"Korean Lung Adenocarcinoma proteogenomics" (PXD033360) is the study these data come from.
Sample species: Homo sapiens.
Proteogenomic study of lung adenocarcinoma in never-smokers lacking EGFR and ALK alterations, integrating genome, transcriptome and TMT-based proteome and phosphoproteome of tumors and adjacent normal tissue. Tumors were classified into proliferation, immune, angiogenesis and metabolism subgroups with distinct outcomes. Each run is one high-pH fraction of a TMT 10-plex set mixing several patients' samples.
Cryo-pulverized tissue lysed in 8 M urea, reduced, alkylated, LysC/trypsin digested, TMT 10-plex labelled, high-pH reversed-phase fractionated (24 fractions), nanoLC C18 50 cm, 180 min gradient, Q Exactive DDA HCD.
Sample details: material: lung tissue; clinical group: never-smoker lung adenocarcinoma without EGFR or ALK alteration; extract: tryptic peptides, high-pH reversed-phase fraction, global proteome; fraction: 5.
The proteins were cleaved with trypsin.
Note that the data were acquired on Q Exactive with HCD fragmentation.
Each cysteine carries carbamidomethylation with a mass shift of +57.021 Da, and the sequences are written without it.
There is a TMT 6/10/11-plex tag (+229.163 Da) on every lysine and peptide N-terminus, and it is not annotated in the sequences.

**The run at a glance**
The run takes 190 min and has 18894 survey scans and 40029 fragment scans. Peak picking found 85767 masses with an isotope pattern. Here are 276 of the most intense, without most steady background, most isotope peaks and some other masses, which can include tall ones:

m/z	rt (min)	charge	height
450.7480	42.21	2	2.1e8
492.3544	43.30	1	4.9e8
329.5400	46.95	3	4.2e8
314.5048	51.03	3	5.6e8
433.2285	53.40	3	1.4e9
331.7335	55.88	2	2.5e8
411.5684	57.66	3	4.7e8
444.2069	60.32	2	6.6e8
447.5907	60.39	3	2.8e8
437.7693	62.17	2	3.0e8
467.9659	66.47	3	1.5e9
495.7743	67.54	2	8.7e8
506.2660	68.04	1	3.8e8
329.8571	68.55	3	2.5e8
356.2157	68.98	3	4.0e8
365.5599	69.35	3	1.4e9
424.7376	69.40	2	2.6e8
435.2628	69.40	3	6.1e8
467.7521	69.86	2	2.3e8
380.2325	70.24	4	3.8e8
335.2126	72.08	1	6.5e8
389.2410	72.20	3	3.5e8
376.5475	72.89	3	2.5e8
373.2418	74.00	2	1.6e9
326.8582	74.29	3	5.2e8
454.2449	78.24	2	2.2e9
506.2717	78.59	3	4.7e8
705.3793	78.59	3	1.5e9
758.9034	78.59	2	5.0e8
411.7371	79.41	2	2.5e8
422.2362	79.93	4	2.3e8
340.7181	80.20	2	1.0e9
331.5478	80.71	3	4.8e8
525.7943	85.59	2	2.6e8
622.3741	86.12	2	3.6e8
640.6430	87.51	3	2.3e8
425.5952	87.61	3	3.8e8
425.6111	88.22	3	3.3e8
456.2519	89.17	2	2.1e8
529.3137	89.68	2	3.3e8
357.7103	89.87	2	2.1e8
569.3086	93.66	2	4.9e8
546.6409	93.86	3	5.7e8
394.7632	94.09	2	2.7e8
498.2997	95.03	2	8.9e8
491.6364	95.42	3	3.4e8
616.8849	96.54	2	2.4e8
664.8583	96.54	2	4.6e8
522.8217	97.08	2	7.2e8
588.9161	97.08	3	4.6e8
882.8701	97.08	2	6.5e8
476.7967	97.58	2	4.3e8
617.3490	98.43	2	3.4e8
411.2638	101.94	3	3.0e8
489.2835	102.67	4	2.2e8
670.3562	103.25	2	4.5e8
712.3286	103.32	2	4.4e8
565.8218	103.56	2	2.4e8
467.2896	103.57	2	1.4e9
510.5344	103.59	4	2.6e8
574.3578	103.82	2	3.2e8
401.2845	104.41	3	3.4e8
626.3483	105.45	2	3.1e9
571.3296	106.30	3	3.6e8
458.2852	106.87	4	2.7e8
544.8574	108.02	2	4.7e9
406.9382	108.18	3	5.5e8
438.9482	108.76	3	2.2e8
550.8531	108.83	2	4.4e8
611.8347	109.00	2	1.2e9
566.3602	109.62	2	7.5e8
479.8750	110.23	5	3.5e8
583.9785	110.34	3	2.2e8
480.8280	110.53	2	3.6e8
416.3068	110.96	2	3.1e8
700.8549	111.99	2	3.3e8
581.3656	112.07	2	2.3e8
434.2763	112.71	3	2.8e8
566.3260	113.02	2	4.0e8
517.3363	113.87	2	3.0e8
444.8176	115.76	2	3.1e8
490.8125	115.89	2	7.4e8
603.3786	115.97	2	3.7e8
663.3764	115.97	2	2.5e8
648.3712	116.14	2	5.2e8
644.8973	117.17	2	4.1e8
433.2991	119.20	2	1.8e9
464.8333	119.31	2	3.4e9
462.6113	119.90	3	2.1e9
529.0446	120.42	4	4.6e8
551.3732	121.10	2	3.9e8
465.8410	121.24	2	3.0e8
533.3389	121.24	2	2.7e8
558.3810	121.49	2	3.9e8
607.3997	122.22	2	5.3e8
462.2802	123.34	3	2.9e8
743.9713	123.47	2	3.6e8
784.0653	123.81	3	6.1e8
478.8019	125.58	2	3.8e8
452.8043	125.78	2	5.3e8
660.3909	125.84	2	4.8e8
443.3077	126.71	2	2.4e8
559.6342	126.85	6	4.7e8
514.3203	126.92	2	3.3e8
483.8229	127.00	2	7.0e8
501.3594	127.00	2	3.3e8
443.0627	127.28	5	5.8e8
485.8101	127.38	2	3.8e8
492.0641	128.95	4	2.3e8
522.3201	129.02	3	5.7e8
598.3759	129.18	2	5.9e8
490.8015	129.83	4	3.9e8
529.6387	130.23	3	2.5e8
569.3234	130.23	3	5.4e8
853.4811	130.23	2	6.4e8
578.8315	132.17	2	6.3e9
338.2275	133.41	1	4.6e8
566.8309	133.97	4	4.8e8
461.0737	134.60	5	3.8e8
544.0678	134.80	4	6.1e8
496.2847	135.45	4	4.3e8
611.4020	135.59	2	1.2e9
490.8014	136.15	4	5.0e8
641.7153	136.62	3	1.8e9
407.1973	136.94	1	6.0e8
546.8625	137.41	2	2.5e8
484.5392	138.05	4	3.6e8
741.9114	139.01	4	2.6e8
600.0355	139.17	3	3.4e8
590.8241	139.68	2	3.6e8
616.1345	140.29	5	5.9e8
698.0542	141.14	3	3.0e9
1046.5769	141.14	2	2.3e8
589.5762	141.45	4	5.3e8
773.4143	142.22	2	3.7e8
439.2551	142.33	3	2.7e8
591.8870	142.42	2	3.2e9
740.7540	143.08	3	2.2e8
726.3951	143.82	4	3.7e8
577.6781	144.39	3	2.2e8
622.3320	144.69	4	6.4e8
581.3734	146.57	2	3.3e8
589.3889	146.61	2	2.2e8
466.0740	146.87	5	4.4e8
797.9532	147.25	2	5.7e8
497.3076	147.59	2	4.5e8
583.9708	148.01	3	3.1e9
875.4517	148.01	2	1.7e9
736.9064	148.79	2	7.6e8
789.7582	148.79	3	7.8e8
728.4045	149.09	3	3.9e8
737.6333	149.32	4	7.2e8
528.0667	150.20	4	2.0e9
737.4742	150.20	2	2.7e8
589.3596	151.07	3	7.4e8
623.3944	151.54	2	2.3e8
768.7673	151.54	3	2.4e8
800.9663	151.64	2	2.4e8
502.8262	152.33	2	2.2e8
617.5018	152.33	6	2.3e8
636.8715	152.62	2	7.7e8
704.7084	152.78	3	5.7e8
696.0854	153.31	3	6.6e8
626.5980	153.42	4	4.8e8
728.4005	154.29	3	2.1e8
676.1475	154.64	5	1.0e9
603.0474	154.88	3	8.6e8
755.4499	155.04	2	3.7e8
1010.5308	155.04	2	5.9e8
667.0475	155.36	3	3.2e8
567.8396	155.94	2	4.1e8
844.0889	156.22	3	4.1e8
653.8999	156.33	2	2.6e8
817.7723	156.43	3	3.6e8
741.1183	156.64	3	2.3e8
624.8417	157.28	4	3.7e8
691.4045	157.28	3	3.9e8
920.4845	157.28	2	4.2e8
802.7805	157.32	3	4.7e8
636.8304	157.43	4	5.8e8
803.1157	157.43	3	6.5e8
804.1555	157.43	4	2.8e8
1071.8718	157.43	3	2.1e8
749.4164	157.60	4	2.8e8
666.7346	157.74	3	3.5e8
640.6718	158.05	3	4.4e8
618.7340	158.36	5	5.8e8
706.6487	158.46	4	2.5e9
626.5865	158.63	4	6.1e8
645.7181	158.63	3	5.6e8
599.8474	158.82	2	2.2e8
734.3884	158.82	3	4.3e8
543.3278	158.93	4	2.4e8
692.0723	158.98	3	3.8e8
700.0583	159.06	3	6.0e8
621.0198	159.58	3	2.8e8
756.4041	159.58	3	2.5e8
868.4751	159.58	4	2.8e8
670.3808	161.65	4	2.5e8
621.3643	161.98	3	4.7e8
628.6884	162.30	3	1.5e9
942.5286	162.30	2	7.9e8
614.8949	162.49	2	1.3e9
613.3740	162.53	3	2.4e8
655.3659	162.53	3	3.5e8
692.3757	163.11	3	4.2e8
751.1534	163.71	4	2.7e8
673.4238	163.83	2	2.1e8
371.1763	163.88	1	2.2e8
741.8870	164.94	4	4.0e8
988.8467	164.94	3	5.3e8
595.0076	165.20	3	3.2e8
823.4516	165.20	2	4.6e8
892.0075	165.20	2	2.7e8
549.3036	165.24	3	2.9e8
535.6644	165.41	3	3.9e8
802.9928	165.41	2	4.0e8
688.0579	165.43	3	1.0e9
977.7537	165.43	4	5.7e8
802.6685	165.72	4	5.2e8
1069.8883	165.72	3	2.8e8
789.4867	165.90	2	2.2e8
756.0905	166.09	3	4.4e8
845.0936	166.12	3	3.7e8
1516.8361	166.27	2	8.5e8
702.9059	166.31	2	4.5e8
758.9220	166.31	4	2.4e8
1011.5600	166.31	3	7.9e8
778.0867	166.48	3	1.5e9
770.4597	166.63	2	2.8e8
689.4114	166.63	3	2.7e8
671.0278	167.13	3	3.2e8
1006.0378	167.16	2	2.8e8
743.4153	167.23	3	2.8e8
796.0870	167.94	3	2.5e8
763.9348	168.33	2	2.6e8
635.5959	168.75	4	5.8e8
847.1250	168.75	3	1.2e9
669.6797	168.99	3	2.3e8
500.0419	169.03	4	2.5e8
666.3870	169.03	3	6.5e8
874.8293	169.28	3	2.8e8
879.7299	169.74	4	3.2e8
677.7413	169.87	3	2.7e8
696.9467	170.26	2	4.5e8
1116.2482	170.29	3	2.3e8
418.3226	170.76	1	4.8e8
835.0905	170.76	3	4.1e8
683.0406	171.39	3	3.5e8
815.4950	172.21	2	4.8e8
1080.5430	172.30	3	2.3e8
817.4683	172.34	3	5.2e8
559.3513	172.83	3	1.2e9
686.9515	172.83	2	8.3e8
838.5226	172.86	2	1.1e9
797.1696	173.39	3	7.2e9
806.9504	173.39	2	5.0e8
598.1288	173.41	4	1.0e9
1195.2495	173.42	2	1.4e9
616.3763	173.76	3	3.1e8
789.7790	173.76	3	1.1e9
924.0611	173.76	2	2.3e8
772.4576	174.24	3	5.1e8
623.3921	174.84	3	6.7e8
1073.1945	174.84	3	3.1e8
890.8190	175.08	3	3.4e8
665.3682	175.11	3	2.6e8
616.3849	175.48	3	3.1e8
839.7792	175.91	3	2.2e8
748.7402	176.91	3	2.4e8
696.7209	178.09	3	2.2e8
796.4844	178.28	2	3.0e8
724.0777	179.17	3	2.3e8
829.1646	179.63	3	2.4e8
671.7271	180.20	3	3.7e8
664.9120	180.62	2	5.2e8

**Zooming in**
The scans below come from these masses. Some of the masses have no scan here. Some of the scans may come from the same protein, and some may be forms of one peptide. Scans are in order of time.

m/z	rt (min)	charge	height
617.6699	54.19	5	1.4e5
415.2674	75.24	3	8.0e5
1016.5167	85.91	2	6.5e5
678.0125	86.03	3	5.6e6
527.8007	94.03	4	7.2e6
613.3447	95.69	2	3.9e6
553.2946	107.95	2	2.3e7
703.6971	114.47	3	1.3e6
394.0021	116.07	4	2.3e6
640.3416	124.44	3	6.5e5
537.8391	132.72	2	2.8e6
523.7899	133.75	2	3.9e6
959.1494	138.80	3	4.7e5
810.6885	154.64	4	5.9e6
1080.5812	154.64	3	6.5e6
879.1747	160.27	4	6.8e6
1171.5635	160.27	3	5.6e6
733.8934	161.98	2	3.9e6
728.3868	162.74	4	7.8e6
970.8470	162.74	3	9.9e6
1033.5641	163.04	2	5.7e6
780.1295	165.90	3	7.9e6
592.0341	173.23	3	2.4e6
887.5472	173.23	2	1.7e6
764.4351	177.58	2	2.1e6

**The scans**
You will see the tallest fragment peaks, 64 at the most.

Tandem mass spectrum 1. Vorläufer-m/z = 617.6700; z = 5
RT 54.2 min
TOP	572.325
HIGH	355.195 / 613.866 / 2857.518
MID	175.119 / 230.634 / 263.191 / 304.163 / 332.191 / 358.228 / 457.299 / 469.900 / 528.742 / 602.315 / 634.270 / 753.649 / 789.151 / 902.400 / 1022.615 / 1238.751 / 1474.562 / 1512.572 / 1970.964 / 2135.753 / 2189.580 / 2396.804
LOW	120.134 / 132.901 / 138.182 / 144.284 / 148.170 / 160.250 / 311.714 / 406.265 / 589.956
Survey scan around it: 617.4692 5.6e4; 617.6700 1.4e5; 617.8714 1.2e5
What each peak is:
m/z 175.119: y1
m/z 304.163: y2
m/z 230.634: y3(2+)
m/z 528.742: y8(2+)
m/z 634.270: y15(3+)
m/z 358.228: b1
m/z 457.299: b2
m/z 572.325: b3
m/z 355.195: b4(2+)
m/z 902.400: y7-NH3
m/z 613.866: precursor-NH3(5+)
Rank 1: QVDHENDDADREDEEHSQEDRER isolated at M+2 (0.90)

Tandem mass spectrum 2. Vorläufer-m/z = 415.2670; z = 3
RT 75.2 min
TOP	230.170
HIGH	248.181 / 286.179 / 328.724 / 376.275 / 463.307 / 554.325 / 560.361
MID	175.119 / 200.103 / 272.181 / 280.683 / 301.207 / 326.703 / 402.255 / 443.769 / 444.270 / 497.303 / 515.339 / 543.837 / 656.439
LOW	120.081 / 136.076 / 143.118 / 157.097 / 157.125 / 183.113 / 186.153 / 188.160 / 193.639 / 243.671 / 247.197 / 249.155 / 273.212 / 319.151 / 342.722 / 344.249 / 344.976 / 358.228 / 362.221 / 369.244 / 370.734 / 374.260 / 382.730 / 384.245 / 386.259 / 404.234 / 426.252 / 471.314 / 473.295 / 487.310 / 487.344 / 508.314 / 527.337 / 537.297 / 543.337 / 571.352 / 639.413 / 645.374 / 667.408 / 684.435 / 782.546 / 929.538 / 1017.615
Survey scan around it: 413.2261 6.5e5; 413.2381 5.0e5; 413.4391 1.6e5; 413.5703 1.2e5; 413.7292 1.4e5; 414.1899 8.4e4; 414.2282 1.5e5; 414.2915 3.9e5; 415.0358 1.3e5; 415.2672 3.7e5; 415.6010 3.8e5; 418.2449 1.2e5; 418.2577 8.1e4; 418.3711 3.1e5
What each peak is:
m/z 376.275: y1
m/z 463.307: y2
m/z 560.361: y3
m/z 280.683: y3(2+)
m/z 193.639: b1(2+)
m/z 571.352: b3
m/z 286.179: b3(2+)
m/z 684.435: b4
m/z 342.722: b4(2+)
m/z 543.337: y3-NH3
m/z 497.303: b2-NH3
m/z 249.155: b2-NH3(2+)
m/z 554.325: b3-NH3
m/z 667.408: b4-NH3
m/z 382.730: b5-NH3(2+)
m/z 426.252: b6-NH3(2+)
m/z 656.439: a4
m/z 230.170: cleaved tag
Rank 1: RQGIPSK (0.98)

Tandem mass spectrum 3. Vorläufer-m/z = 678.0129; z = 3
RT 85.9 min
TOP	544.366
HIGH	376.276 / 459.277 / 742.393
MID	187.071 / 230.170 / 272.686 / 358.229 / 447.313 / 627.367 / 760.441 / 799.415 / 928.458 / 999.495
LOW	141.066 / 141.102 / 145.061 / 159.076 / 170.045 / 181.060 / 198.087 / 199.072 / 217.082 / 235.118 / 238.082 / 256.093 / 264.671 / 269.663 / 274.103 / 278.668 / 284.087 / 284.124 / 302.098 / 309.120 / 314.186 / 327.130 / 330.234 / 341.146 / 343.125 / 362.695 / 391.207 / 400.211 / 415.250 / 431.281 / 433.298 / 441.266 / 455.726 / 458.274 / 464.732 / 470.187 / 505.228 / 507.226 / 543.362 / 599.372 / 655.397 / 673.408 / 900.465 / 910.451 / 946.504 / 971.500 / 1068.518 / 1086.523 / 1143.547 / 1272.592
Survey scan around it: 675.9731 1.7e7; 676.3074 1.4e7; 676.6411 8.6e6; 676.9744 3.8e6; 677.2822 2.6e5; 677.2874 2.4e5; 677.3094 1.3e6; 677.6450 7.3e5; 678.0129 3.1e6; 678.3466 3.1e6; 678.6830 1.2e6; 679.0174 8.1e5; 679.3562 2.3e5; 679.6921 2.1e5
What each peak is:
m/z 376.276: y1
m/z 447.313: y2
m/z 544.366: y3
m/z 272.686: y3(2+)
m/z 673.408: y4
m/z 760.441: y5
m/z 946.504: y7
m/z 358.229: b1
m/z 459.277: b2
m/z 627.367: b4
m/z 742.393: b5
m/z 799.415: b6
m/z 928.458: b7
m/z 999.495: b8
m/z 1086.523: b9
m/z 1143.547: b10
m/z 1272.592: b11
m/z 655.397: y4-H2O
m/z 441.266: b2-H2O
m/z 910.451: b7-H2O
m/z 1068.518: b9-H2O
m/z 330.234: a1
m/z 431.281: a2
m/z 599.372: a4
m/z 900.465: a7
m/z 971.500: a8
m/z 141.066: internal AS-H2O
m/z 145.061: internal SG
m/z 159.076: internal AS
m/z 187.071: internal AD
m/z 199.072: internal ES-H2O
m/z 217.082: internal ES
m/z 256.093: internal SGE-H2O
m/z 274.103: internal SGE
m/z 284.087: internal DGE-H2O
m/z 284.124: internal PAD
m/z 302.098: internal DGE
m/z 341.146: internal PADG
m/z 470.187: internal PADGE
m/z 230.170: cleaved tag
Rank 1: QTPADGEASGESEPAK (0.99)

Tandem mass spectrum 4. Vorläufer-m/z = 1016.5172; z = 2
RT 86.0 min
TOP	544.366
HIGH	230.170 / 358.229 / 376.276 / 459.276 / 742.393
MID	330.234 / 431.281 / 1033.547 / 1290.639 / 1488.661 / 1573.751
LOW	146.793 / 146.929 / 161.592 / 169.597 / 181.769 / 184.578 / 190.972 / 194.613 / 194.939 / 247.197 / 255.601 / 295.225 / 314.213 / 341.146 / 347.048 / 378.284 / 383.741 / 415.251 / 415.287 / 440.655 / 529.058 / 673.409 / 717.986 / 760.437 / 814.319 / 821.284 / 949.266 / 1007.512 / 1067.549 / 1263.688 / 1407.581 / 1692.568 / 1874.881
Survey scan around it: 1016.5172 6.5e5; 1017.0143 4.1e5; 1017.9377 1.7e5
Same neutral mass as scan 3, at another charge and at about the same time. Shared peaks include scan 3's b1, b2, b5, y1, y3, y4 and y5.
What each peak is:
m/z 376.276: y1
m/z 544.366: y3
m/z 673.409: y4
m/z 760.437: y5
m/z 1033.547: y8
m/z 1290.639: y11
m/z 1573.751: y14
m/z 358.229: b1
m/z 459.276: b2
m/z 742.393: b5
m/z 1488.661: b13
m/z 330.234: a1
m/z 431.281: a2
m/z 1007.512: precursor-H2O(2+)
m/z 341.146: internal PADG
m/z 230.170: cleaved tag
Rank 1: QTPADGEASGESEPAK (0.99)

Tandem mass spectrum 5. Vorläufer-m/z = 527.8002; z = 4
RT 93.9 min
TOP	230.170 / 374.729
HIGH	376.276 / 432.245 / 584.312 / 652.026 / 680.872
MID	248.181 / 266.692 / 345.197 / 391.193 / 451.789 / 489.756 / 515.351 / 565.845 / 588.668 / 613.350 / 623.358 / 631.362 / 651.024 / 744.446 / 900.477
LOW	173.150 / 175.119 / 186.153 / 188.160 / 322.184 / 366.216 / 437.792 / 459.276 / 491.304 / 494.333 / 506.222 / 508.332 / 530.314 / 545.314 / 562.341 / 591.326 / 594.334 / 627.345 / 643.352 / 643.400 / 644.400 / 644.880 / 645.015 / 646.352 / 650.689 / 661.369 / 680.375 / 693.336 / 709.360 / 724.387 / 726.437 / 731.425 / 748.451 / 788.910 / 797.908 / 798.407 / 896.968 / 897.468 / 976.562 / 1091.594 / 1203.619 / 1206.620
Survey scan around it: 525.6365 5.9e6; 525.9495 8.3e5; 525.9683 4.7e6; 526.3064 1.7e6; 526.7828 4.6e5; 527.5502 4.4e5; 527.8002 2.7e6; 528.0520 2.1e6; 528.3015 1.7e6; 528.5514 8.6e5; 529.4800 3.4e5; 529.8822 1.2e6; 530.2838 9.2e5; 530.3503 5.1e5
What each peak is:
m/z 376.276: y1
m/z 266.692: y2(2+)
m/z 748.451: y4
m/z 374.729: y4(2+)
m/z 432.245: y5(2+)
m/z 489.756: y6(2+)
m/z 1206.620: y8
m/z 588.668: y11(3+)
m/z 345.197: b1
m/z 545.314: b3
m/z 451.789: b4(2+)
m/z 508.332: b5(2+)
m/z 565.845: b6(2+)
m/z 623.358: b7(2+)
m/z 680.872: b8(2+)
m/z 724.387: b9(2+)
m/z 788.910: b10(2+)
m/z 515.351: y2-NH3
m/z 644.400: y3-NH3
m/z 731.425: y4-NH3
m/z 366.216: y4-NH3(2+)
m/z 230.170: cleaved tag
Rank 1: DSIKLDDDSERK (0.99)

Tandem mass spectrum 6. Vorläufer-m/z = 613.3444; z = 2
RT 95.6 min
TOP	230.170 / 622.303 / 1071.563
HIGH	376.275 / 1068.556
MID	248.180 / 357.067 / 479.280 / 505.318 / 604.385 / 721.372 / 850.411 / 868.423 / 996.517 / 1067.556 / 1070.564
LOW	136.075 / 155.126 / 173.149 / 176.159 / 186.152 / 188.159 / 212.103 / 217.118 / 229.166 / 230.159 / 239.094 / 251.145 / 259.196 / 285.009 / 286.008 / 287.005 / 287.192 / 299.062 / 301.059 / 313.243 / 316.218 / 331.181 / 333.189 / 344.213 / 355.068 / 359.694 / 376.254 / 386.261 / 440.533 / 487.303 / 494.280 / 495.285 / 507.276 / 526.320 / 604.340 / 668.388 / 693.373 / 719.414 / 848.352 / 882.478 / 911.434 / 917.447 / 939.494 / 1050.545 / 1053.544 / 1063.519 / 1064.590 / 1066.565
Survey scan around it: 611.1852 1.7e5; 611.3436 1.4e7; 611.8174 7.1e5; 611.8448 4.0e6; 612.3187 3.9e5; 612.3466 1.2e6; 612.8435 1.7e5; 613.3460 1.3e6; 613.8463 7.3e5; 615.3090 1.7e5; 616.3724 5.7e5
What each peak is:
m/z 376.275: y1
m/z 505.318: y2
m/z 604.385: y3
m/z 719.414: y4
m/z 882.478: y5
m/z 939.494: y6
m/z 287.192: b1
m/z 344.213: b2
m/z 507.276: b3
m/z 622.303: b4
m/z 721.372: b5
m/z 850.411: b6
m/z 487.303: y2-H2O
m/z 259.196: a1
m/z 316.218: a2
m/z 479.280: a3
m/z 693.373: a5
m/z 604.340: precursor-H2O(2+)
m/z 136.075: Imm-Y
m/z 230.170: cleaved tag
Rank 1: GGYDVEK (0.99)

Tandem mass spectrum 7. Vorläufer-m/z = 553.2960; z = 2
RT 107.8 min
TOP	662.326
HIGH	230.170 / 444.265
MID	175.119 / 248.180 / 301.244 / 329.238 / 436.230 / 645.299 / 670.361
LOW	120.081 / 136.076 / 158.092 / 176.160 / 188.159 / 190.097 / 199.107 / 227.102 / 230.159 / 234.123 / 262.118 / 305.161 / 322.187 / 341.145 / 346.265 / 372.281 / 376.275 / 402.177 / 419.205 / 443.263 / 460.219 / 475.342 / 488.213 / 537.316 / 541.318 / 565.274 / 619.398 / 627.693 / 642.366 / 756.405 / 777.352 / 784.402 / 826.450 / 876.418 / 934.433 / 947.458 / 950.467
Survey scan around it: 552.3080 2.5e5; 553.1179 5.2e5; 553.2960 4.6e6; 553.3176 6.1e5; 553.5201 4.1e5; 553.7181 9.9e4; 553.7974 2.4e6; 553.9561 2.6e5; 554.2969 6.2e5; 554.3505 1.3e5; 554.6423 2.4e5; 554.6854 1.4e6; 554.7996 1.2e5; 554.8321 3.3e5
What each peak is:
m/z 175.119: y1
m/z 322.187: y2
m/z 436.230: y3
m/z 565.274: y4
m/z 662.326: y5
m/z 777.352: y6
m/z 329.238: b1
m/z 444.265: b2
m/z 541.318: b3
m/z 670.361: b4
m/z 784.402: b5
m/z 158.092: y1-NH3
m/z 305.161: y2-NH3
m/z 419.205: y3-NH3
m/z 645.299: y5-NH3
m/z 301.244: a1
m/z 642.366: a4
m/z 756.405: a5
m/z 199.107: internal PE-CO
m/z 227.102: internal PE
m/z 234.123: internal NF-CO
m/z 262.118: internal NF
m/z 341.145: internal PEN
m/z 488.213: internal PENF
m/z 120.081: Imm-F
m/z 230.170: cleaved tag
Rank 1: VDPENFR (0.99)

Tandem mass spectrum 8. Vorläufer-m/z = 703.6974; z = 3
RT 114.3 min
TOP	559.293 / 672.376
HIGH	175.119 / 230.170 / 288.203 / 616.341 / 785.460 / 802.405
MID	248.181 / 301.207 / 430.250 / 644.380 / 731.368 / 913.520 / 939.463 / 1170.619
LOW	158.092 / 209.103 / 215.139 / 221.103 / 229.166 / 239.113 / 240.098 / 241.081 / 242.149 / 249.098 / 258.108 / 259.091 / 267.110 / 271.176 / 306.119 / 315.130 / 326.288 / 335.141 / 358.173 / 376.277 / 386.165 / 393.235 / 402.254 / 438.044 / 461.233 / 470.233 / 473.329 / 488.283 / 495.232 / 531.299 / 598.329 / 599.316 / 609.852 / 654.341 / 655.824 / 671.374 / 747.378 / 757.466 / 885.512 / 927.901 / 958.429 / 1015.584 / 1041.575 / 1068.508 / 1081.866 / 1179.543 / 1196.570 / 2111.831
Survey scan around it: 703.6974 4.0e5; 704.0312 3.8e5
What each peak is:
m/z 175.119: y1
m/z 288.203: y2
m/z 488.283: y4
m/z 616.341: y5
m/z 731.368: y6
m/z 802.405: y7
m/z 939.463: y8
m/z 470.233: y8(2+)
m/z 1068.508: y9
m/z 1196.570: y10
m/z 301.207: b1
m/z 430.250: b2
m/z 559.293: b3
m/z 672.376: b4
m/z 785.460: b5
m/z 913.520: b6
m/z 1041.575: b7
m/z 1170.619: b8
m/z 654.341: b9(2+)
m/z 747.378: b11(2+)
m/z 158.092: y1-NH3
m/z 271.176: y2-NH3
m/z 598.329: y5-H2O
m/z 599.316: y5-NH3
m/z 461.233: y8-H2O(2+)
m/z 1179.543: y10-NH3
m/z 402.254: a2
m/z 531.299: a3
m/z 644.380: a4
m/z 757.466: a5
m/z 209.103: internal HA
m/z 239.113: internal EH-CO
m/z 240.098: internal QE-H2O
m/z 241.081: internal EE-H2O
m/z 242.149: internal IQ
m/z 249.098: internal EH-H2O
m/z 258.108: internal QE
m/z 259.091: internal EE
m/z 267.110: internal EH
m/z 315.130: internal ADQ
m/z 386.165: internal QQE
m/z 230.170: cleaved tag
Rank 1: AEELIQQEHADQAEIR (0.99)

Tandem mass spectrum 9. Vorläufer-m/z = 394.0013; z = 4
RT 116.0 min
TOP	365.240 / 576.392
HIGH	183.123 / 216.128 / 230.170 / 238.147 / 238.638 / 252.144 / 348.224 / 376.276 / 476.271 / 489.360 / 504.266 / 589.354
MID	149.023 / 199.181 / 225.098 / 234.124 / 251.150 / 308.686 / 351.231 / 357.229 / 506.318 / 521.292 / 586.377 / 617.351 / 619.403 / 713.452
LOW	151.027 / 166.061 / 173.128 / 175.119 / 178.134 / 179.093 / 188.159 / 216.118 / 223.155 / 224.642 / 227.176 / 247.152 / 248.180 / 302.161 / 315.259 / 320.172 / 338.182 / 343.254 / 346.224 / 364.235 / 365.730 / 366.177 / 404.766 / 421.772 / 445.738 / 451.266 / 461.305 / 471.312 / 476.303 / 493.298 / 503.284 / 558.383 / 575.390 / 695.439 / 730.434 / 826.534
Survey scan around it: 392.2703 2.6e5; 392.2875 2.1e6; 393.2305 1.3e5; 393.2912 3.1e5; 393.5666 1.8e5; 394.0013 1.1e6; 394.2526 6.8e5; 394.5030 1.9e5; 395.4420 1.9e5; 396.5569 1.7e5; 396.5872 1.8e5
What each peak is:
m/z 376.276: y1
m/z 489.360: y2
m/z 576.392: y3
m/z 713.452: y4
m/z 357.229: y4(2+)
m/z 826.534: y5
m/z 521.292: b2
m/z 558.383: y3-H2O
m/z 695.439: y4-H2O
m/z 348.224: y4-H2O(2+)
m/z 404.766: y5-H2O(2+)
m/z 461.305: y6-H2O(2+)
m/z 503.284: b2-H2O
m/z 504.266: b2-NH3
m/z 617.351: b3-NH3
m/z 730.434: b4-NH3
m/z 493.298: a2
m/z 320.172: internal LHS-H2O
m/z 338.182: internal LHS
m/z 364.235: internal LLH
m/z 451.266: internal LLHS
m/z 230.170: cleaved tag
Rank 1: QYLLLHSLK (0.90); alternatively KCLHSIK (0.10)
The evidence is split between these peptides.

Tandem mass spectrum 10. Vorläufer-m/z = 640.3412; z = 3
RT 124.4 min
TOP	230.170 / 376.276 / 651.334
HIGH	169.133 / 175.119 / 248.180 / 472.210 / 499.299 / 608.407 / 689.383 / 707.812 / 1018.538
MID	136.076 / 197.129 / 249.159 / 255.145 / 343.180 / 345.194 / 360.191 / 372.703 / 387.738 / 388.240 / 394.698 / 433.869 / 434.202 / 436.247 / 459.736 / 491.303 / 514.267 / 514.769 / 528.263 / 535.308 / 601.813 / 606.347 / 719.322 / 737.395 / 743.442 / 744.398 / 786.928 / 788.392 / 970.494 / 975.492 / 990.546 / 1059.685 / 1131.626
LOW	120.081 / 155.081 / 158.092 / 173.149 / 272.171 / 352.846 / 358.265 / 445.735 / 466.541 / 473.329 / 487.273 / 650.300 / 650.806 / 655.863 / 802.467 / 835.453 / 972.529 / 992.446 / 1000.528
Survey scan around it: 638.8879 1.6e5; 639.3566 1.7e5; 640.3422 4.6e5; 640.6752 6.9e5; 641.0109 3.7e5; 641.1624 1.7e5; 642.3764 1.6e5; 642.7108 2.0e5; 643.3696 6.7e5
What each peak is:
m/z 376.276: y1
m/z 491.303: y2
m/z 651.334: y3
m/z 788.392: y4
m/z 394.698: y4(2+)
m/z 388.240: b2
m/z 535.308: b3
m/z 606.347: b4
m/z 689.383: b5
m/z 802.467: b6
m/z 1018.538: b8
m/z 1131.626: b9
m/z 358.265: y1-H2O
m/z 1000.528: b8-H2O
m/z 990.546: a8
m/z 120.081: Imm-F
m/z 230.170: cleaved tag
Rank 1: GTFAT(-h2o)LSELHCDK (0.75); alternatively GTFATLS(-h2o)ELHCDK (0.10); alternatively GTFATLSE(-h2o)LHCDK (0.05)
Too few site-determining ions to place the modification firmly.

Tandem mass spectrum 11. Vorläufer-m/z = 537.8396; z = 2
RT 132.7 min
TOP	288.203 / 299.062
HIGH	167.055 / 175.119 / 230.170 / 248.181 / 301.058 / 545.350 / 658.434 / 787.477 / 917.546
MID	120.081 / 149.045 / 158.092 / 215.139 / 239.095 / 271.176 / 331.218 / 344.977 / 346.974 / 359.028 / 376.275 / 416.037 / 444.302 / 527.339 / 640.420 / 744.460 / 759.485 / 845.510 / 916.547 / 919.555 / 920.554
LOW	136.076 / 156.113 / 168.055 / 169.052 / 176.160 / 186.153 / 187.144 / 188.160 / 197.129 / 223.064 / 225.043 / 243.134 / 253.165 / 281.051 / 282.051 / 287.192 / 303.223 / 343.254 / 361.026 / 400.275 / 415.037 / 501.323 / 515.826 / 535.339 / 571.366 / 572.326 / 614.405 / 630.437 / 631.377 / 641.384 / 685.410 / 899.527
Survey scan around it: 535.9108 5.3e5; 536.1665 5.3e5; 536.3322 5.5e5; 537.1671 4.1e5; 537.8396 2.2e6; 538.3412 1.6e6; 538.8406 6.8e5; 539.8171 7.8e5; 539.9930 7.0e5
What each peak is:
m/z 175.119: y1
m/z 288.203: y2
m/z 631.377: y5
m/z 744.460: y6
m/z 331.218: b1
m/z 444.302: b2
m/z 545.350: b3
m/z 658.434: b4
m/z 787.477: b5
m/z 158.092: y1-NH3
m/z 271.176: y2-NH3
m/z 527.339: b3-H2O
m/z 640.420: b4-H2O
m/z 303.223: a1
m/z 630.437: a4
m/z 759.485: a5
m/z 230.170: cleaved tag
Rank 1: TLTIELR (0.99)

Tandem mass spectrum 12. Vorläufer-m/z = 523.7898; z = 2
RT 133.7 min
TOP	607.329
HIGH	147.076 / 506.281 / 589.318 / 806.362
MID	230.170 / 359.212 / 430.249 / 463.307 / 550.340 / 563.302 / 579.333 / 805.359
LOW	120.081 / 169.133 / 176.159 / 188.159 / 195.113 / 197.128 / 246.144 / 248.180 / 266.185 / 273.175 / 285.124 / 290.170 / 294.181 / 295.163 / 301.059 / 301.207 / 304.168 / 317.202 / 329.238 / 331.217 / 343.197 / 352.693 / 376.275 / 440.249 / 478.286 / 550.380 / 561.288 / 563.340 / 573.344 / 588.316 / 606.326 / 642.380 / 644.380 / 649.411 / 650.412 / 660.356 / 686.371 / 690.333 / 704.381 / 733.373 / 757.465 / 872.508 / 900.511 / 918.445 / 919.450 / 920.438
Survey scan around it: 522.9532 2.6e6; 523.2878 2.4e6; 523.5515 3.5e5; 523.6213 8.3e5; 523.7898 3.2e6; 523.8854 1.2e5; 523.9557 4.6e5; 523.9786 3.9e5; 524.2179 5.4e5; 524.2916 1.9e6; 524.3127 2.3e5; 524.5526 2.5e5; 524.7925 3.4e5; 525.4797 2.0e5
What each peak is:
m/z 147.076: y1
m/z 246.144: y2
m/z 343.197: y3
m/z 440.249: y4
m/z 359.212: b1
m/z 506.281: b2
m/z 607.329: b3
m/z 704.381: b4
m/z 589.318: b3-H2O
m/z 686.371: b4-H2O
m/z 331.217: a1
m/z 478.286: a2
m/z 579.333: a3
m/z 169.133: internal PV-CO
m/z 195.113: internal PP
m/z 197.128: internal PV
m/z 294.181: internal PPV
m/z 120.081: Imm-F
m/z 230.170: cleaved tag
Rank 1: EFTPPVQ (0.99)

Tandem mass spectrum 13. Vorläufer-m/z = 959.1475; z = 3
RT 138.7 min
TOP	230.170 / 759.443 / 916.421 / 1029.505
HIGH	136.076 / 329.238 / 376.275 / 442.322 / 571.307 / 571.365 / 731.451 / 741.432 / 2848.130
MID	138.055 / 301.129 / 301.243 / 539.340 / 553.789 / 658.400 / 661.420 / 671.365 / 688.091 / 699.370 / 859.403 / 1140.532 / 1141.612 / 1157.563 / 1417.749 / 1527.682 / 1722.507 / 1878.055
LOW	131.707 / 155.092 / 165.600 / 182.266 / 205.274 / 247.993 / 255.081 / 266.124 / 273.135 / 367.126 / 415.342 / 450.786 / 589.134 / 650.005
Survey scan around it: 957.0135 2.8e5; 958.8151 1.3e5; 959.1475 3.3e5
What each peak is:
m/z 376.275: y1
m/z 539.340: y2
m/z 699.370: y3
m/z 859.403: y4
m/z 916.421: y5
m/z 1029.505: y6
m/z 1157.563: y7
m/z 329.238: b1
m/z 442.322: b2
m/z 571.365: b3
m/z 658.400: b4
m/z 759.443: b5
m/z 1141.612: b9
m/z 1417.749: b11
m/z 1140.532: y7-NH3
m/z 741.432: b5-H2O
m/z 301.243: a1
m/z 731.451: a5
m/z 266.124: internal HQ
m/z 273.135: internal YH-CO
m/z 301.129: internal YH
m/z 136.076: Imm-Y
m/z 230.170: cleaved tag
Rank 1: VLESTPNNGYLYHQIGCCYK isolated at M+1 (0.99)

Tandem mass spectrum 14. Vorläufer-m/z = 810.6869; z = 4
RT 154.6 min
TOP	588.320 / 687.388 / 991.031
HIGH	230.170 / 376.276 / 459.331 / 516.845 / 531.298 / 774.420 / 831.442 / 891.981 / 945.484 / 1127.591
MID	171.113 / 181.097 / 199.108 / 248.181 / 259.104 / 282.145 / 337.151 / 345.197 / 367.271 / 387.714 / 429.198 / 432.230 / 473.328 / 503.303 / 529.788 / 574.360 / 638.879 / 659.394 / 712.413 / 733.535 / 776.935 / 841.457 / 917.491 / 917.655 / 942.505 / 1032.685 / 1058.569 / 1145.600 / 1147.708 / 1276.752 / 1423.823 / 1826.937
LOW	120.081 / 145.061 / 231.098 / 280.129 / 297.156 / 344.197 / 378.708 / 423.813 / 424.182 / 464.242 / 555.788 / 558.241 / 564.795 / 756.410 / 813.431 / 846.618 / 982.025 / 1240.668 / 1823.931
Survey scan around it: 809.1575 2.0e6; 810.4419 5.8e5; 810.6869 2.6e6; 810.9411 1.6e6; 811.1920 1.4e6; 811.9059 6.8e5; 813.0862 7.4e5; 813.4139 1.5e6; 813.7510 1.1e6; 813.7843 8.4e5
What each peak is:
m/z 376.276: y1
m/z 733.535: y2
m/z 367.271: y2(2+)
m/z 846.618: y3
m/z 423.813: y3(2+)
m/z 917.655: y4
m/z 459.331: y4(2+)
m/z 1032.685: y5
m/z 516.845: y5(2+)
m/z 1147.708: y6
m/z 574.360: y6(2+)
m/z 1276.752: y7
m/z 638.879: y7(2+)
m/z 1423.823: y8
m/z 712.413: y8(2+)
m/z 776.935: y9(2+)
m/z 841.457: y10(2+)
m/z 891.981: y11(2+)
m/z 942.505: y12(2+)
m/z 991.031: y13(2+)
m/z 345.197: b1
m/z 432.230: b2
m/z 531.298: b3
m/z 588.320: b4
m/z 687.388: b5
m/z 774.420: b6
m/z 831.442: b7
m/z 945.484: b8
m/z 1058.569: b9
m/z 1145.600: b10
m/z 982.025: y13-H2O(2+)
m/z 756.410: b6-H2O
m/z 813.431: b7-H2O
m/z 1127.591: b10-H2O
m/z 1240.668: b11-H2O
m/z 503.303: a3
m/z 659.394: a5
m/z 917.491: a8
m/z 145.061: internal SG
m/z 171.113: internal PT-CO
m/z 181.097: internal PT-H2O
m/z 199.108: internal PT
m/z 231.098: internal TE
m/z 259.104: internal SGN
m/z 429.198: internal PTTE
m/z 558.241: internal PTTEE
m/z 120.081: Imm-F
m/z 230.170: cleaved tag
Rank 1: DSVGVSGNLSLPTTEEFEDDAIKK isolated at M+1 (0.99)

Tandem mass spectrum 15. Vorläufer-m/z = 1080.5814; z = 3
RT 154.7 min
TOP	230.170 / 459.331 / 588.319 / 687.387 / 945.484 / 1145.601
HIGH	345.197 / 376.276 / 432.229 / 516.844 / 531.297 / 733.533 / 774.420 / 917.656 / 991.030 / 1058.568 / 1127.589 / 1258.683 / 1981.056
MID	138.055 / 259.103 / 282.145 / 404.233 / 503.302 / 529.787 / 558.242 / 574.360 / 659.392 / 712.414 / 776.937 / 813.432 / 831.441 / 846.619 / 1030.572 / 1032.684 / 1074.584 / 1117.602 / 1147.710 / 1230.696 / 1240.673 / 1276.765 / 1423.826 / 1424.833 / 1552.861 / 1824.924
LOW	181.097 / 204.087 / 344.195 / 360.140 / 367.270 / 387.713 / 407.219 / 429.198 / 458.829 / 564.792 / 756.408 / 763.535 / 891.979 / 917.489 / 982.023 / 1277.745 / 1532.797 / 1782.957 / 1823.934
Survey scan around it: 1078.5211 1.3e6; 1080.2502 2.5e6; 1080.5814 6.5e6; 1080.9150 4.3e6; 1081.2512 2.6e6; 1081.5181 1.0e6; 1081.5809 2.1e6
What each peak is:
m/z 376.276: y1
m/z 733.533: y2
m/z 367.270: y2(2+)
m/z 846.619: y3
m/z 917.656: y4
m/z 459.331: y4(2+)
m/z 1032.684: y5
m/z 516.844: y5(2+)
m/z 1147.710: y6
m/z 574.360: y6(2+)
m/z 1423.826: y8
m/z 712.414: y8(2+)
m/z 1552.861: y9
m/z 776.937: y9(2+)
m/z 1782.957: y11
m/z 891.979: y11(2+)
m/z 1981.056: y13
m/z 991.030: y13(2+)
m/z 345.197: b1
m/z 432.229: b2
m/z 531.297: b3
m/z 588.319: b4
m/z 687.387: b5
m/z 774.420: b6
m/z 831.441: b7
m/z 945.484: b8
m/z 1058.568: b9
m/z 1145.601: b10
m/z 1258.683: b11
m/z 982.023: y13-H2O(2+)
m/z 756.408: b6-H2O
m/z 813.432: b7-H2O
m/z 1127.589: b10-H2O
m/z 1240.673: b11-H2O
m/z 404.233: a2
m/z 503.302: a3
m/z 659.392: a5
m/z 917.489: a8
m/z 1030.572: a9
m/z 1117.602: a10
m/z 1230.696: a11
m/z 259.103: internal SGN
m/z 360.140: internal TEE
m/z 429.198: internal PTTE
m/z 558.242: internal PTTEE
m/z 230.170: cleaved tag
m/z 1424.833: y8+i
Rank 1: DSVGVSGNLSLPTTEEFEDDAIKK isolated at M+1 (0.99)

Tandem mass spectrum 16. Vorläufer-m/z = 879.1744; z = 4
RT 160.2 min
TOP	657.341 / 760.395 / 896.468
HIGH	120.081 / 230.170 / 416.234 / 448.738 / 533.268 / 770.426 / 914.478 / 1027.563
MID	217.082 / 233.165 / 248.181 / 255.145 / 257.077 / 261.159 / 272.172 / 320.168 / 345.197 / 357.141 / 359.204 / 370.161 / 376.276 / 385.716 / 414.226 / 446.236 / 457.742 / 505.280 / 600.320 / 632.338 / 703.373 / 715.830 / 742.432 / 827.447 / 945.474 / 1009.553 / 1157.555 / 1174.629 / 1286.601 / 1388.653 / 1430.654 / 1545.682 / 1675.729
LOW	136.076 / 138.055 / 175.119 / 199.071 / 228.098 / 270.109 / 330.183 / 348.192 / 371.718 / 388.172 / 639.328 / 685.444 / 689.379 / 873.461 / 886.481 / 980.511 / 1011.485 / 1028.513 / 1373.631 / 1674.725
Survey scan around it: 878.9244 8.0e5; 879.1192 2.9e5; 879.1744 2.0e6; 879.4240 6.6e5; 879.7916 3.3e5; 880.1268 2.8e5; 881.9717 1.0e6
What each peak is:
m/z 175.119: y1
m/z 272.172: y2
m/z 359.204: y3
m/z 446.236: y4
m/z 533.268: y5
m/z 632.338: y6
m/z 703.373: y7
m/z 760.395: y8
m/z 945.474: y10
m/z 345.197: b1
m/z 416.234: b2
m/z 600.320: b4
m/z 657.341: b5
m/z 770.426: b6
m/z 827.447: b7
m/z 914.478: b8
m/z 1027.563: b9
m/z 1174.629: b10
m/z 255.145: y2-NH3
m/z 1028.513: y11-CH4SO
m/z 1157.555: y12-CH4SO
m/z 1286.601: y13-CH4SO
m/z 1373.631: y14-CH4SO
m/z 1430.654: y15-CH4SO
m/z 1545.682: y16-CH4SO
m/z 1674.725: y17-CH4SO
m/z 639.328: b5-H2O
m/z 896.468: b8-H2O
m/z 1009.553: b9-H2O
m/z 742.432: a6
m/z 886.481: a8
m/z 199.071: internal SE-H2O
m/z 217.082: internal SE
m/z 233.165: internal IF-CO
m/z 261.159: internal IF
m/z 330.183: internal SIF-H2O
m/z 348.192: internal SIF
m/z 120.081: Imm-F
m/z 230.170: cleaved tag
m/z 1675.729: y17-CH4SO+i
Rank 1: DAPSGIGSIFLSASELEDGSEEM(ox)GQGAVSSSPR isolated at M+1 (0.90)

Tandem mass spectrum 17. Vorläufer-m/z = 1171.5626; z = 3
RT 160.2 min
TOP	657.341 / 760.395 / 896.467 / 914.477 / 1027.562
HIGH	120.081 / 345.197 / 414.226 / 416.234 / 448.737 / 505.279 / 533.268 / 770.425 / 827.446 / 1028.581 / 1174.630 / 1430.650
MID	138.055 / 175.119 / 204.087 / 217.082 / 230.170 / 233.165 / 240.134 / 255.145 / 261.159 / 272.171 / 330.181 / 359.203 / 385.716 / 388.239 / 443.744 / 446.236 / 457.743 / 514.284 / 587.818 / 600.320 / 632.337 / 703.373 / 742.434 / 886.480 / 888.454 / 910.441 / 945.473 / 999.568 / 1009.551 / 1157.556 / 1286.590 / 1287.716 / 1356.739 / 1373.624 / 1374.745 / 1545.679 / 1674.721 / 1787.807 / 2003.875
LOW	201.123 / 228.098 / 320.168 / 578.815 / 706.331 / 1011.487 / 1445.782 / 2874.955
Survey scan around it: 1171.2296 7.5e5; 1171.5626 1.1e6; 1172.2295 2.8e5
What each peak is:
m/z 175.119: y1
m/z 272.171: y2
m/z 359.203: y3
m/z 446.236: y4
m/z 533.268: y5
m/z 632.337: y6
m/z 703.373: y7
m/z 760.395: y8
m/z 888.454: y9
m/z 945.473: y10
m/z 345.197: b1
m/z 416.234: b2
m/z 600.320: b4
m/z 657.341: b5
m/z 770.425: b6
m/z 827.446: b7
m/z 914.477: b8
m/z 1027.562: b9
m/z 1174.630: b10
m/z 1287.716: b11
m/z 1374.745: b12
m/z 1445.782: b13
m/z 255.145: y2-NH3
m/z 1157.556: y12-CH4SO
m/z 1286.590: y13-CH4SO
m/z 1373.624: y14-CH4SO
m/z 1430.650: y15-CH4SO
m/z 1545.679: y16-CH4SO
m/z 1674.721: y17-CH4SO
m/z 1787.807: y18-CH4SO
m/z 2003.875: y20-CH4SO
m/z 896.467: b8-H2O
m/z 1009.551: b9-H2O
m/z 1356.739: b12-H2O
m/z 388.239: a2
m/z 742.434: a6
m/z 886.480: a8
m/z 999.568: a9
m/z 201.123: internal SI
m/z 217.082: internal SE
m/z 233.165: internal IF-CO
m/z 261.159: internal IF
m/z 120.081: Imm-F
m/z 230.170: cleaved tag
Rank 1: DAPSGIGSIFLSASELEDGSEEM(ox)GQGAVSSSPR (0.90)

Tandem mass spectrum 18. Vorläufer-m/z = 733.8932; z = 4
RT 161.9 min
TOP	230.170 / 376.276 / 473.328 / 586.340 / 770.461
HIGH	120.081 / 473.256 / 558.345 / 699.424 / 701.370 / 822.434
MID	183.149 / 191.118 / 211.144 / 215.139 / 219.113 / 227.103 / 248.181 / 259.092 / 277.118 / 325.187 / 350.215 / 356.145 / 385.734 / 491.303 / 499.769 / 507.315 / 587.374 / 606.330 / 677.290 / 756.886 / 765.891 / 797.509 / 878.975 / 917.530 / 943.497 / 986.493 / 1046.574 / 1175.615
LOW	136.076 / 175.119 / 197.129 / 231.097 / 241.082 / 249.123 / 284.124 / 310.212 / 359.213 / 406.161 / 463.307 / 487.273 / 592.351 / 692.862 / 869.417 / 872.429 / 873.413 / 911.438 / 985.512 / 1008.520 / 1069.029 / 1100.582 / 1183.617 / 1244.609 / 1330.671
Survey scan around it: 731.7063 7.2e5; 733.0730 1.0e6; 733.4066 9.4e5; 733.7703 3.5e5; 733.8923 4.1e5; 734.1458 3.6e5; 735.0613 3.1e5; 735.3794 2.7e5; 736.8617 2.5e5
What each peak is:
m/z 376.276: y1
m/z 491.303: y2
m/z 606.330: y3
m/z 872.429: y5
m/z 985.512: y6
m/z 701.370: y9(2+)
m/z 765.891: y10(2+)
m/z 822.434: y11(2+)
m/z 878.975: y12(2+)
m/z 943.497: y13(2+)
m/z 359.213: b1
m/z 473.256: b2
m/z 586.340: b3
m/z 699.424: b4
m/z 770.461: b5
m/z 917.530: b6
m/z 1046.574: b7
m/z 1175.615: b8
m/z 692.862: y9-NH3(2+)
m/z 756.886: y10-H2O(2+)
m/z 558.345: a3
m/z 191.118: internal AF-CO
m/z 219.113: internal AF
m/z 227.103: internal EP
m/z 231.097: internal EE-CO
m/z 241.082: internal EE-H2O
m/z 249.123: internal FE-CO
m/z 259.092: internal EE
m/z 277.118: internal FE
m/z 406.161: internal FEE
m/z 120.081: Imm-F
m/z 136.076: Imm-Y
m/z 230.170: cleaved tag
Rank 1: ENIIAFEEIIEPYRLHEDDK isolated at M+1 (0.99)

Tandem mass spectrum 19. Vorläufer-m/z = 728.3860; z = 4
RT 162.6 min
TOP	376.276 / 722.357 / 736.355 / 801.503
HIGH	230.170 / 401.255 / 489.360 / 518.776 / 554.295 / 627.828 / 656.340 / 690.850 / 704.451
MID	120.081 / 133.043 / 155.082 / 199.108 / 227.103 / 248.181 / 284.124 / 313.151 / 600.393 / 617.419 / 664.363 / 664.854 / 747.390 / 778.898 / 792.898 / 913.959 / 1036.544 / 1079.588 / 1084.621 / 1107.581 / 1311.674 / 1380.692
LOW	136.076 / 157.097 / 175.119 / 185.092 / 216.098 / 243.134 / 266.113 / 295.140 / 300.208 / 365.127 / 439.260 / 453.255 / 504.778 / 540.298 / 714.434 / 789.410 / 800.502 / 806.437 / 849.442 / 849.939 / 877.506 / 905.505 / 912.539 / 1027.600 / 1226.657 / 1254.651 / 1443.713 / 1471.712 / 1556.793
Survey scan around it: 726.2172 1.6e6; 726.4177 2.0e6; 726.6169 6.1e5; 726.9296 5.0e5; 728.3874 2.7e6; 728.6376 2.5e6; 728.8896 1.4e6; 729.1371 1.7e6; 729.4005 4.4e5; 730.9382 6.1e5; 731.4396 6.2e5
What each peak is:
m/z 376.276: y1
m/z 489.360: y2
m/z 617.419: y3
m/z 704.451: y4
m/z 801.503: y5
m/z 401.255: y5(2+)
m/z 1027.600: y7
m/z 1084.621: y8
m/z 664.363: b3
m/z 806.437: b5
m/z 905.505: b6
m/z 453.255: b6(2+)
m/z 1036.544: b7
m/z 518.776: b7(2+)
m/z 1107.581: b8
m/z 554.295: b8(2+)
m/z 1254.651: b9
m/z 627.828: b9(2+)
m/z 1311.674: b10
m/z 656.340: b10(2+)
m/z 1471.712: b11
m/z 736.355: b11(2+)
m/z 792.898: b12(2+)
m/z 849.442: b13(2+)
m/z 913.959: b14(2+)
m/z 600.393: y3-NH3
m/z 912.539: y6-H2O
m/z 789.410: b5-NH3
m/z 877.506: a6
m/z 1079.588: a8
m/z 1226.657: a9
m/z 1443.713: a11
m/z 155.082: internal GP
m/z 157.097: internal PS-CO
m/z 185.092: internal PS
m/z 199.108: internal PE-CO
m/z 216.098: internal SQ
m/z 227.103: internal PE
m/z 243.134: internal LE
m/z 266.113: internal EGP-H2O
m/z 284.124: internal EGP
m/z 295.140: internal PSQ-H2O
m/z 313.151: internal PSQ
m/z 365.127: internal FGC
m/z 120.081: Imm-F
m/z 133.043: Imm-C(cam)
m/z 136.076: Imm-Y
m/z 230.170: cleaved tag
m/z 849.939: b13(2+)+i
Rank 1: YRDAAVMAFGCILEGPEPSQLK (0.99)

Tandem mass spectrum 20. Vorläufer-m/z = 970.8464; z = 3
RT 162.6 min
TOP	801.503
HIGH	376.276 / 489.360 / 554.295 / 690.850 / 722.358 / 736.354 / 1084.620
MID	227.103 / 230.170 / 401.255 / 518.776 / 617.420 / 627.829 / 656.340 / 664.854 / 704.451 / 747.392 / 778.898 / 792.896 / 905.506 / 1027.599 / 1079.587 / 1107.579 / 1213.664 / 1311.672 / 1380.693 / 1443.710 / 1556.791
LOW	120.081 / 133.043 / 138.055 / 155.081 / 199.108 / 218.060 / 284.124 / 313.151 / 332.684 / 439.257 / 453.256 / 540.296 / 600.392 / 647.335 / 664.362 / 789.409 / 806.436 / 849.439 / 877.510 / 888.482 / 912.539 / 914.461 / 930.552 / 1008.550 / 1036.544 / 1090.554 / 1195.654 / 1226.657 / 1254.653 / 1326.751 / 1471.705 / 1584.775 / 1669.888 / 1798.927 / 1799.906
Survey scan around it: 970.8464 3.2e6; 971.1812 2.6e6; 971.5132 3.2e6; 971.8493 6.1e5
The same neutral mass as scan 19, in a different charge state and at about the same time. Recurring here: that scan's y1, y2, y3, y4, y5, y5(2+), y7 and y8.
What each peak is:
m/z 376.276: y1
m/z 489.360: y2
m/z 617.420: y3
m/z 704.451: y4
m/z 801.503: y5
m/z 401.255: y5(2+)
m/z 930.552: y6
m/z 1027.599: y7
m/z 1084.620: y8
m/z 1213.664: y9
m/z 1326.751: y10
m/z 664.362: b3
m/z 332.684: b3(2+)
m/z 806.436: b5
m/z 905.506: b6
m/z 453.256: b6(2+)
m/z 1036.544: b7
m/z 518.776: b7(2+)
m/z 1107.579: b8
m/z 554.295: b8(2+)
m/z 1254.653: b9
m/z 627.829: b9(2+)
m/z 1311.672: b10
m/z 656.340: b10(2+)
m/z 1471.705: b11
m/z 736.354: b11(2+)
m/z 1584.775: b12
m/z 792.896: b12(2+)
m/z 849.439: b13(2+)
m/z 600.392: y3-NH3
m/z 912.539: y6-H2O
m/z 1195.654: y9-H2O
m/z 647.335: b3-NH3
m/z 789.409: b5-NH3
m/z 888.482: b6-NH3
m/z 1090.554: b8-NH3
m/z 877.510: a6
m/z 1008.550: a7
m/z 1079.587: a8
m/z 1226.657: a9
m/z 1443.710: a11
m/z 1556.791: a12
m/z 155.081: internal GP
m/z 199.108: internal PE-CO
m/z 218.060: internal GC
m/z 227.103: internal PE
m/z 284.124: internal EGP
m/z 313.151: internal PSQ
m/z 120.081: Imm-F
m/z 133.043: Imm-C(cam)
m/z 230.170: cleaved tag
Rank 1: YRDAAVMAFGCILEGPEPSQLK (0.99)

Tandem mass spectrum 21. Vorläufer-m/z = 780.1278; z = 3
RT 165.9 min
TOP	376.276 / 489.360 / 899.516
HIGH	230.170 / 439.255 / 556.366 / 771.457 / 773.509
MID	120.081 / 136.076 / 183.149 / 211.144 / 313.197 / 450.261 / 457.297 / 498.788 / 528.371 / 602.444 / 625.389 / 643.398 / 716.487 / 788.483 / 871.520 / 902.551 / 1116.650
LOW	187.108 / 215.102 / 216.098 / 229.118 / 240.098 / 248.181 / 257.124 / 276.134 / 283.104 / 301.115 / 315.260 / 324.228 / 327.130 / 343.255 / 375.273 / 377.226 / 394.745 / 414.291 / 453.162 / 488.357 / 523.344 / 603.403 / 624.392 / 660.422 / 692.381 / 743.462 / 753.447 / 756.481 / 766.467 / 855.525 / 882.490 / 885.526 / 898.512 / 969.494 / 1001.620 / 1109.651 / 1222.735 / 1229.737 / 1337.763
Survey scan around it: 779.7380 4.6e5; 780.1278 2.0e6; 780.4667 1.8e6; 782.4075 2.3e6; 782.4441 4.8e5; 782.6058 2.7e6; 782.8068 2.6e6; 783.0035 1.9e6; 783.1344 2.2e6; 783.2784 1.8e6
What each peak is:
m/z 376.276: y1
m/z 489.360: y2
m/z 602.444: y3
m/z 716.487: y4
m/z 773.509: y5
m/z 902.551: y6
m/z 1001.620: y7
m/z 1116.650: y8
m/z 1229.737: y9
m/z 343.255: b1
m/z 457.297: b2
m/z 556.366: b3
m/z 643.398: b4
m/z 771.457: b5
m/z 899.516: b6
m/z 1109.651: b8
m/z 1222.735: b9
m/z 1337.763: b10
m/z 756.481: y5-NH3
m/z 885.526: y6-NH3
m/z 625.389: b4-H2O
m/z 753.447: b5-H2O
m/z 882.490: b6-NH3
m/z 315.260: a1
m/z 528.371: a3
m/z 743.462: a5
m/z 871.520: a6
m/z 183.149: internal PL-CO
m/z 187.108: internal VS
m/z 211.144: internal PL
m/z 215.102: internal DV
m/z 216.098: internal SQ
m/z 229.118: internal LD
m/z 257.124: internal QQ
m/z 283.104: internal EGN-H2O
m/z 301.115: internal EGN
m/z 324.228: internal PLL
m/z 439.255: internal PLLD
m/z 230.170: cleaved tag
Rank 1: LNVSQQPLLDVEGNLIK (0.99)

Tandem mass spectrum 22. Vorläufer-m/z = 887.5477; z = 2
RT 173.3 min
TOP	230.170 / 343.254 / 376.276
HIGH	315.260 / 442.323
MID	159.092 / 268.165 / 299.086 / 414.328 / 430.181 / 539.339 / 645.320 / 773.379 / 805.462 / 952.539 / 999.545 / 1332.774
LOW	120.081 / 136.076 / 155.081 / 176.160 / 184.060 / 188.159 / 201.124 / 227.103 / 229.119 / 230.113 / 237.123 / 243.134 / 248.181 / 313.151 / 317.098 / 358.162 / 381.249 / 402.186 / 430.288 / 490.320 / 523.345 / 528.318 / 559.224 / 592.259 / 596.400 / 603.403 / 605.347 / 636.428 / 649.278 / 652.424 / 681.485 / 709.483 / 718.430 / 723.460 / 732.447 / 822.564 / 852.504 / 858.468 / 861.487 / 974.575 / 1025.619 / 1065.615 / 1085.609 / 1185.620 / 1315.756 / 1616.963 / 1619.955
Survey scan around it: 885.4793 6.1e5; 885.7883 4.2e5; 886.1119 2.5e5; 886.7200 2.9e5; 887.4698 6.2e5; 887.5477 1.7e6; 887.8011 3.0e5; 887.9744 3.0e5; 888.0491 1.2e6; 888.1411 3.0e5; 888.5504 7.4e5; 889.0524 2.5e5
What each peak is:
m/z 376.276: y1
m/z 605.347: y3
m/z 718.430: y4
m/z 805.462: y5
m/z 952.539: y6
m/z 1065.615: y7
m/z 1332.774: y10
m/z 343.254: b1
m/z 442.323: b2
m/z 596.400: b4
m/z 709.483: b5
m/z 822.564: b6
m/z 1315.756: y10-NH3
m/z 315.260: a1
m/z 414.328: a2
m/z 681.485: a5
m/z 155.081: internal PG
m/z 201.124: internal SL
m/z 268.165: internal PGI
m/z 381.249: internal PGII
m/z 528.318: internal PGIIF
m/z 120.081: Imm-F
m/z 230.170: cleaved tag
Rank 1: LVPGIIFSLNDK (0.99)

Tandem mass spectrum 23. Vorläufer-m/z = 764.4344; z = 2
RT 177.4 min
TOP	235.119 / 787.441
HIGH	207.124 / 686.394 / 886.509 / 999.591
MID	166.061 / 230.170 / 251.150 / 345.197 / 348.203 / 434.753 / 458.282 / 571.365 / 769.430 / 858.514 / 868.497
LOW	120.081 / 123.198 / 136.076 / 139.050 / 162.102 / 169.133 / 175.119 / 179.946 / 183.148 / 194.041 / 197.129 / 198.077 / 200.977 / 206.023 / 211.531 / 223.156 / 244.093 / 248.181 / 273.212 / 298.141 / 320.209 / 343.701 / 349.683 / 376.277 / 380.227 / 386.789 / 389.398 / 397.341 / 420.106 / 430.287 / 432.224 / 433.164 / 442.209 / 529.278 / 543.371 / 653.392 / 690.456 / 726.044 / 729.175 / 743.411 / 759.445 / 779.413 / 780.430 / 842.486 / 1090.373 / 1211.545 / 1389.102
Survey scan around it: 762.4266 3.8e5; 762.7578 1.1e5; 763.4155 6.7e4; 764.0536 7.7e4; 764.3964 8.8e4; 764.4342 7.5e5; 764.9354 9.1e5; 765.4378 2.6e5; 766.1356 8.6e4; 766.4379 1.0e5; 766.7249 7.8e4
What each peak is:
m/z 432.224: y3
m/z 529.278: y4
m/z 842.486: y7
m/z 345.197: b1
m/z 458.282: b2
m/z 571.365: b3
m/z 686.394: b4
m/z 787.441: b5
m/z 886.509: b6
m/z 999.591: b7
m/z 769.430: b5-H2O
m/z 868.497: b6-H2O
m/z 430.287: a2
m/z 543.371: a3
m/z 759.445: a5
m/z 858.514: a6
m/z 207.124: internal PH-CO
m/z 223.156: internal HL-CO
m/z 235.119: internal PH
m/z 251.150: internal HL
m/z 348.203: internal LPH
m/z 136.076: Imm-Y
m/z 230.170: cleaved tag
Rank 1: DLLDTVLPHLY (0.99)

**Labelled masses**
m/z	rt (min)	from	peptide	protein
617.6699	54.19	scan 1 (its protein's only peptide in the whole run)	QVDHENDDADREDEEHSQEDRER isolated at M+2	DMXL2 (rests on one peptide)
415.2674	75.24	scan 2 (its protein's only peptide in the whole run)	RQGIPSK	TADA2B (rests on one peptide)
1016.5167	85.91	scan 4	QTPADGEASGESEPAK	SLC12A2
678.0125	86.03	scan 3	QTPADGEASGESEPAK	SLC12A2
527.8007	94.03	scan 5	DSIKLDDDSERK	CAND1
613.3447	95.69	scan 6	GGYDVEK	H1-5
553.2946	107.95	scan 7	VDPENFR	HBB (or a close relative)
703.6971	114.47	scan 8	AEELIQQEHADQAEIR	IFIT3 (or a close relative)
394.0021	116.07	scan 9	QYLLLHSLK	CAND1
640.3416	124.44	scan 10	GTFAT(-h2o)LSELHCDK (site uncertain)	HBB (or a close relative)
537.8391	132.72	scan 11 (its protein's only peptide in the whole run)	TLTIELR	TMLHE (or a close relative) (rests on one peptide)
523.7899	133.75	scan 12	EFTPPVQ	HBB (or a close relative)
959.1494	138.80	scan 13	VLESTPNNGYLYHQIGCCYK isolated at M+1	IFIT3
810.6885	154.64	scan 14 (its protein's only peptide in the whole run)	DSVGVSGNLSLPTTEEFEDDAIKK isolated at M+1	CASP1 (rests on one peptide)
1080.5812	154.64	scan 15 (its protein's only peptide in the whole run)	DSVGVSGNLSLPTTEEFEDDAIKK isolated at M+1	CASP1 (rests on one peptide)
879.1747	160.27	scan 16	DAPSGIGSIFLSASELEDGSEEM(ox)GQGAVSSSPR isolated at M+1	IFIT3
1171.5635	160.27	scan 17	DAPSGIGSIFLSASELEDGSEEM(ox)GQGAVSSSPR	IFIT3
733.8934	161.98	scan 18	ENIIAFEEIIEPYRLHEDDK isolated at M+1	SLC12A2
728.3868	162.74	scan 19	YRDAAVMAFGCILEGPEPSQLK	KPNB1
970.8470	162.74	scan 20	YRDAAVMAFGCILEGPEPSQLK	KPNB1
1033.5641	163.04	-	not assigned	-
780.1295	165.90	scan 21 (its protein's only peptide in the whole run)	LNVSQQPLLDVEGNLIK	PMS2 (rests on one peptide)
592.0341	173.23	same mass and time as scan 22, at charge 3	LVPGIIFSLNDK	CAND1
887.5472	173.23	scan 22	LVPGIIFSLNDK	CAND1
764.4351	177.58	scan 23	DLLDTVLPHLY	CAND1

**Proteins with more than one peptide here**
- Scans 3, 4 and 18: 2 peptides of Solute carrier family 12 member 2 (SLC12A2, P55011). These scans cover residues 115-130 and 1099-1118 of its 1212 residues.
- Scans 5, 9, 22 and 23: 4 peptides of Cullin-associated NEDD8-dissociated protein 1 (CAND1, Q86VP6). These scans cover residues 37-48, 476-487, 906-914 and 1043-1053 of its 1230 residues.
- Scans 7, 10 and 12: 3 peptides of Hemoglobin subunit beta (HBB, P68871). These scans cover residues 84-96, 99-105 and 122-128 of its 147 residues. 1 of the peptides could also come from a close relative.
- Scans 8, 13, 16 and 17: 3 peptides of Interferon-induced protein with tetratricopeptide repeats 3 (IFIT3, O14879). These scans cover residues 77-92, 267-286 and 448-480 of its 490 residues. 1 of the peptides could also come from a close relative.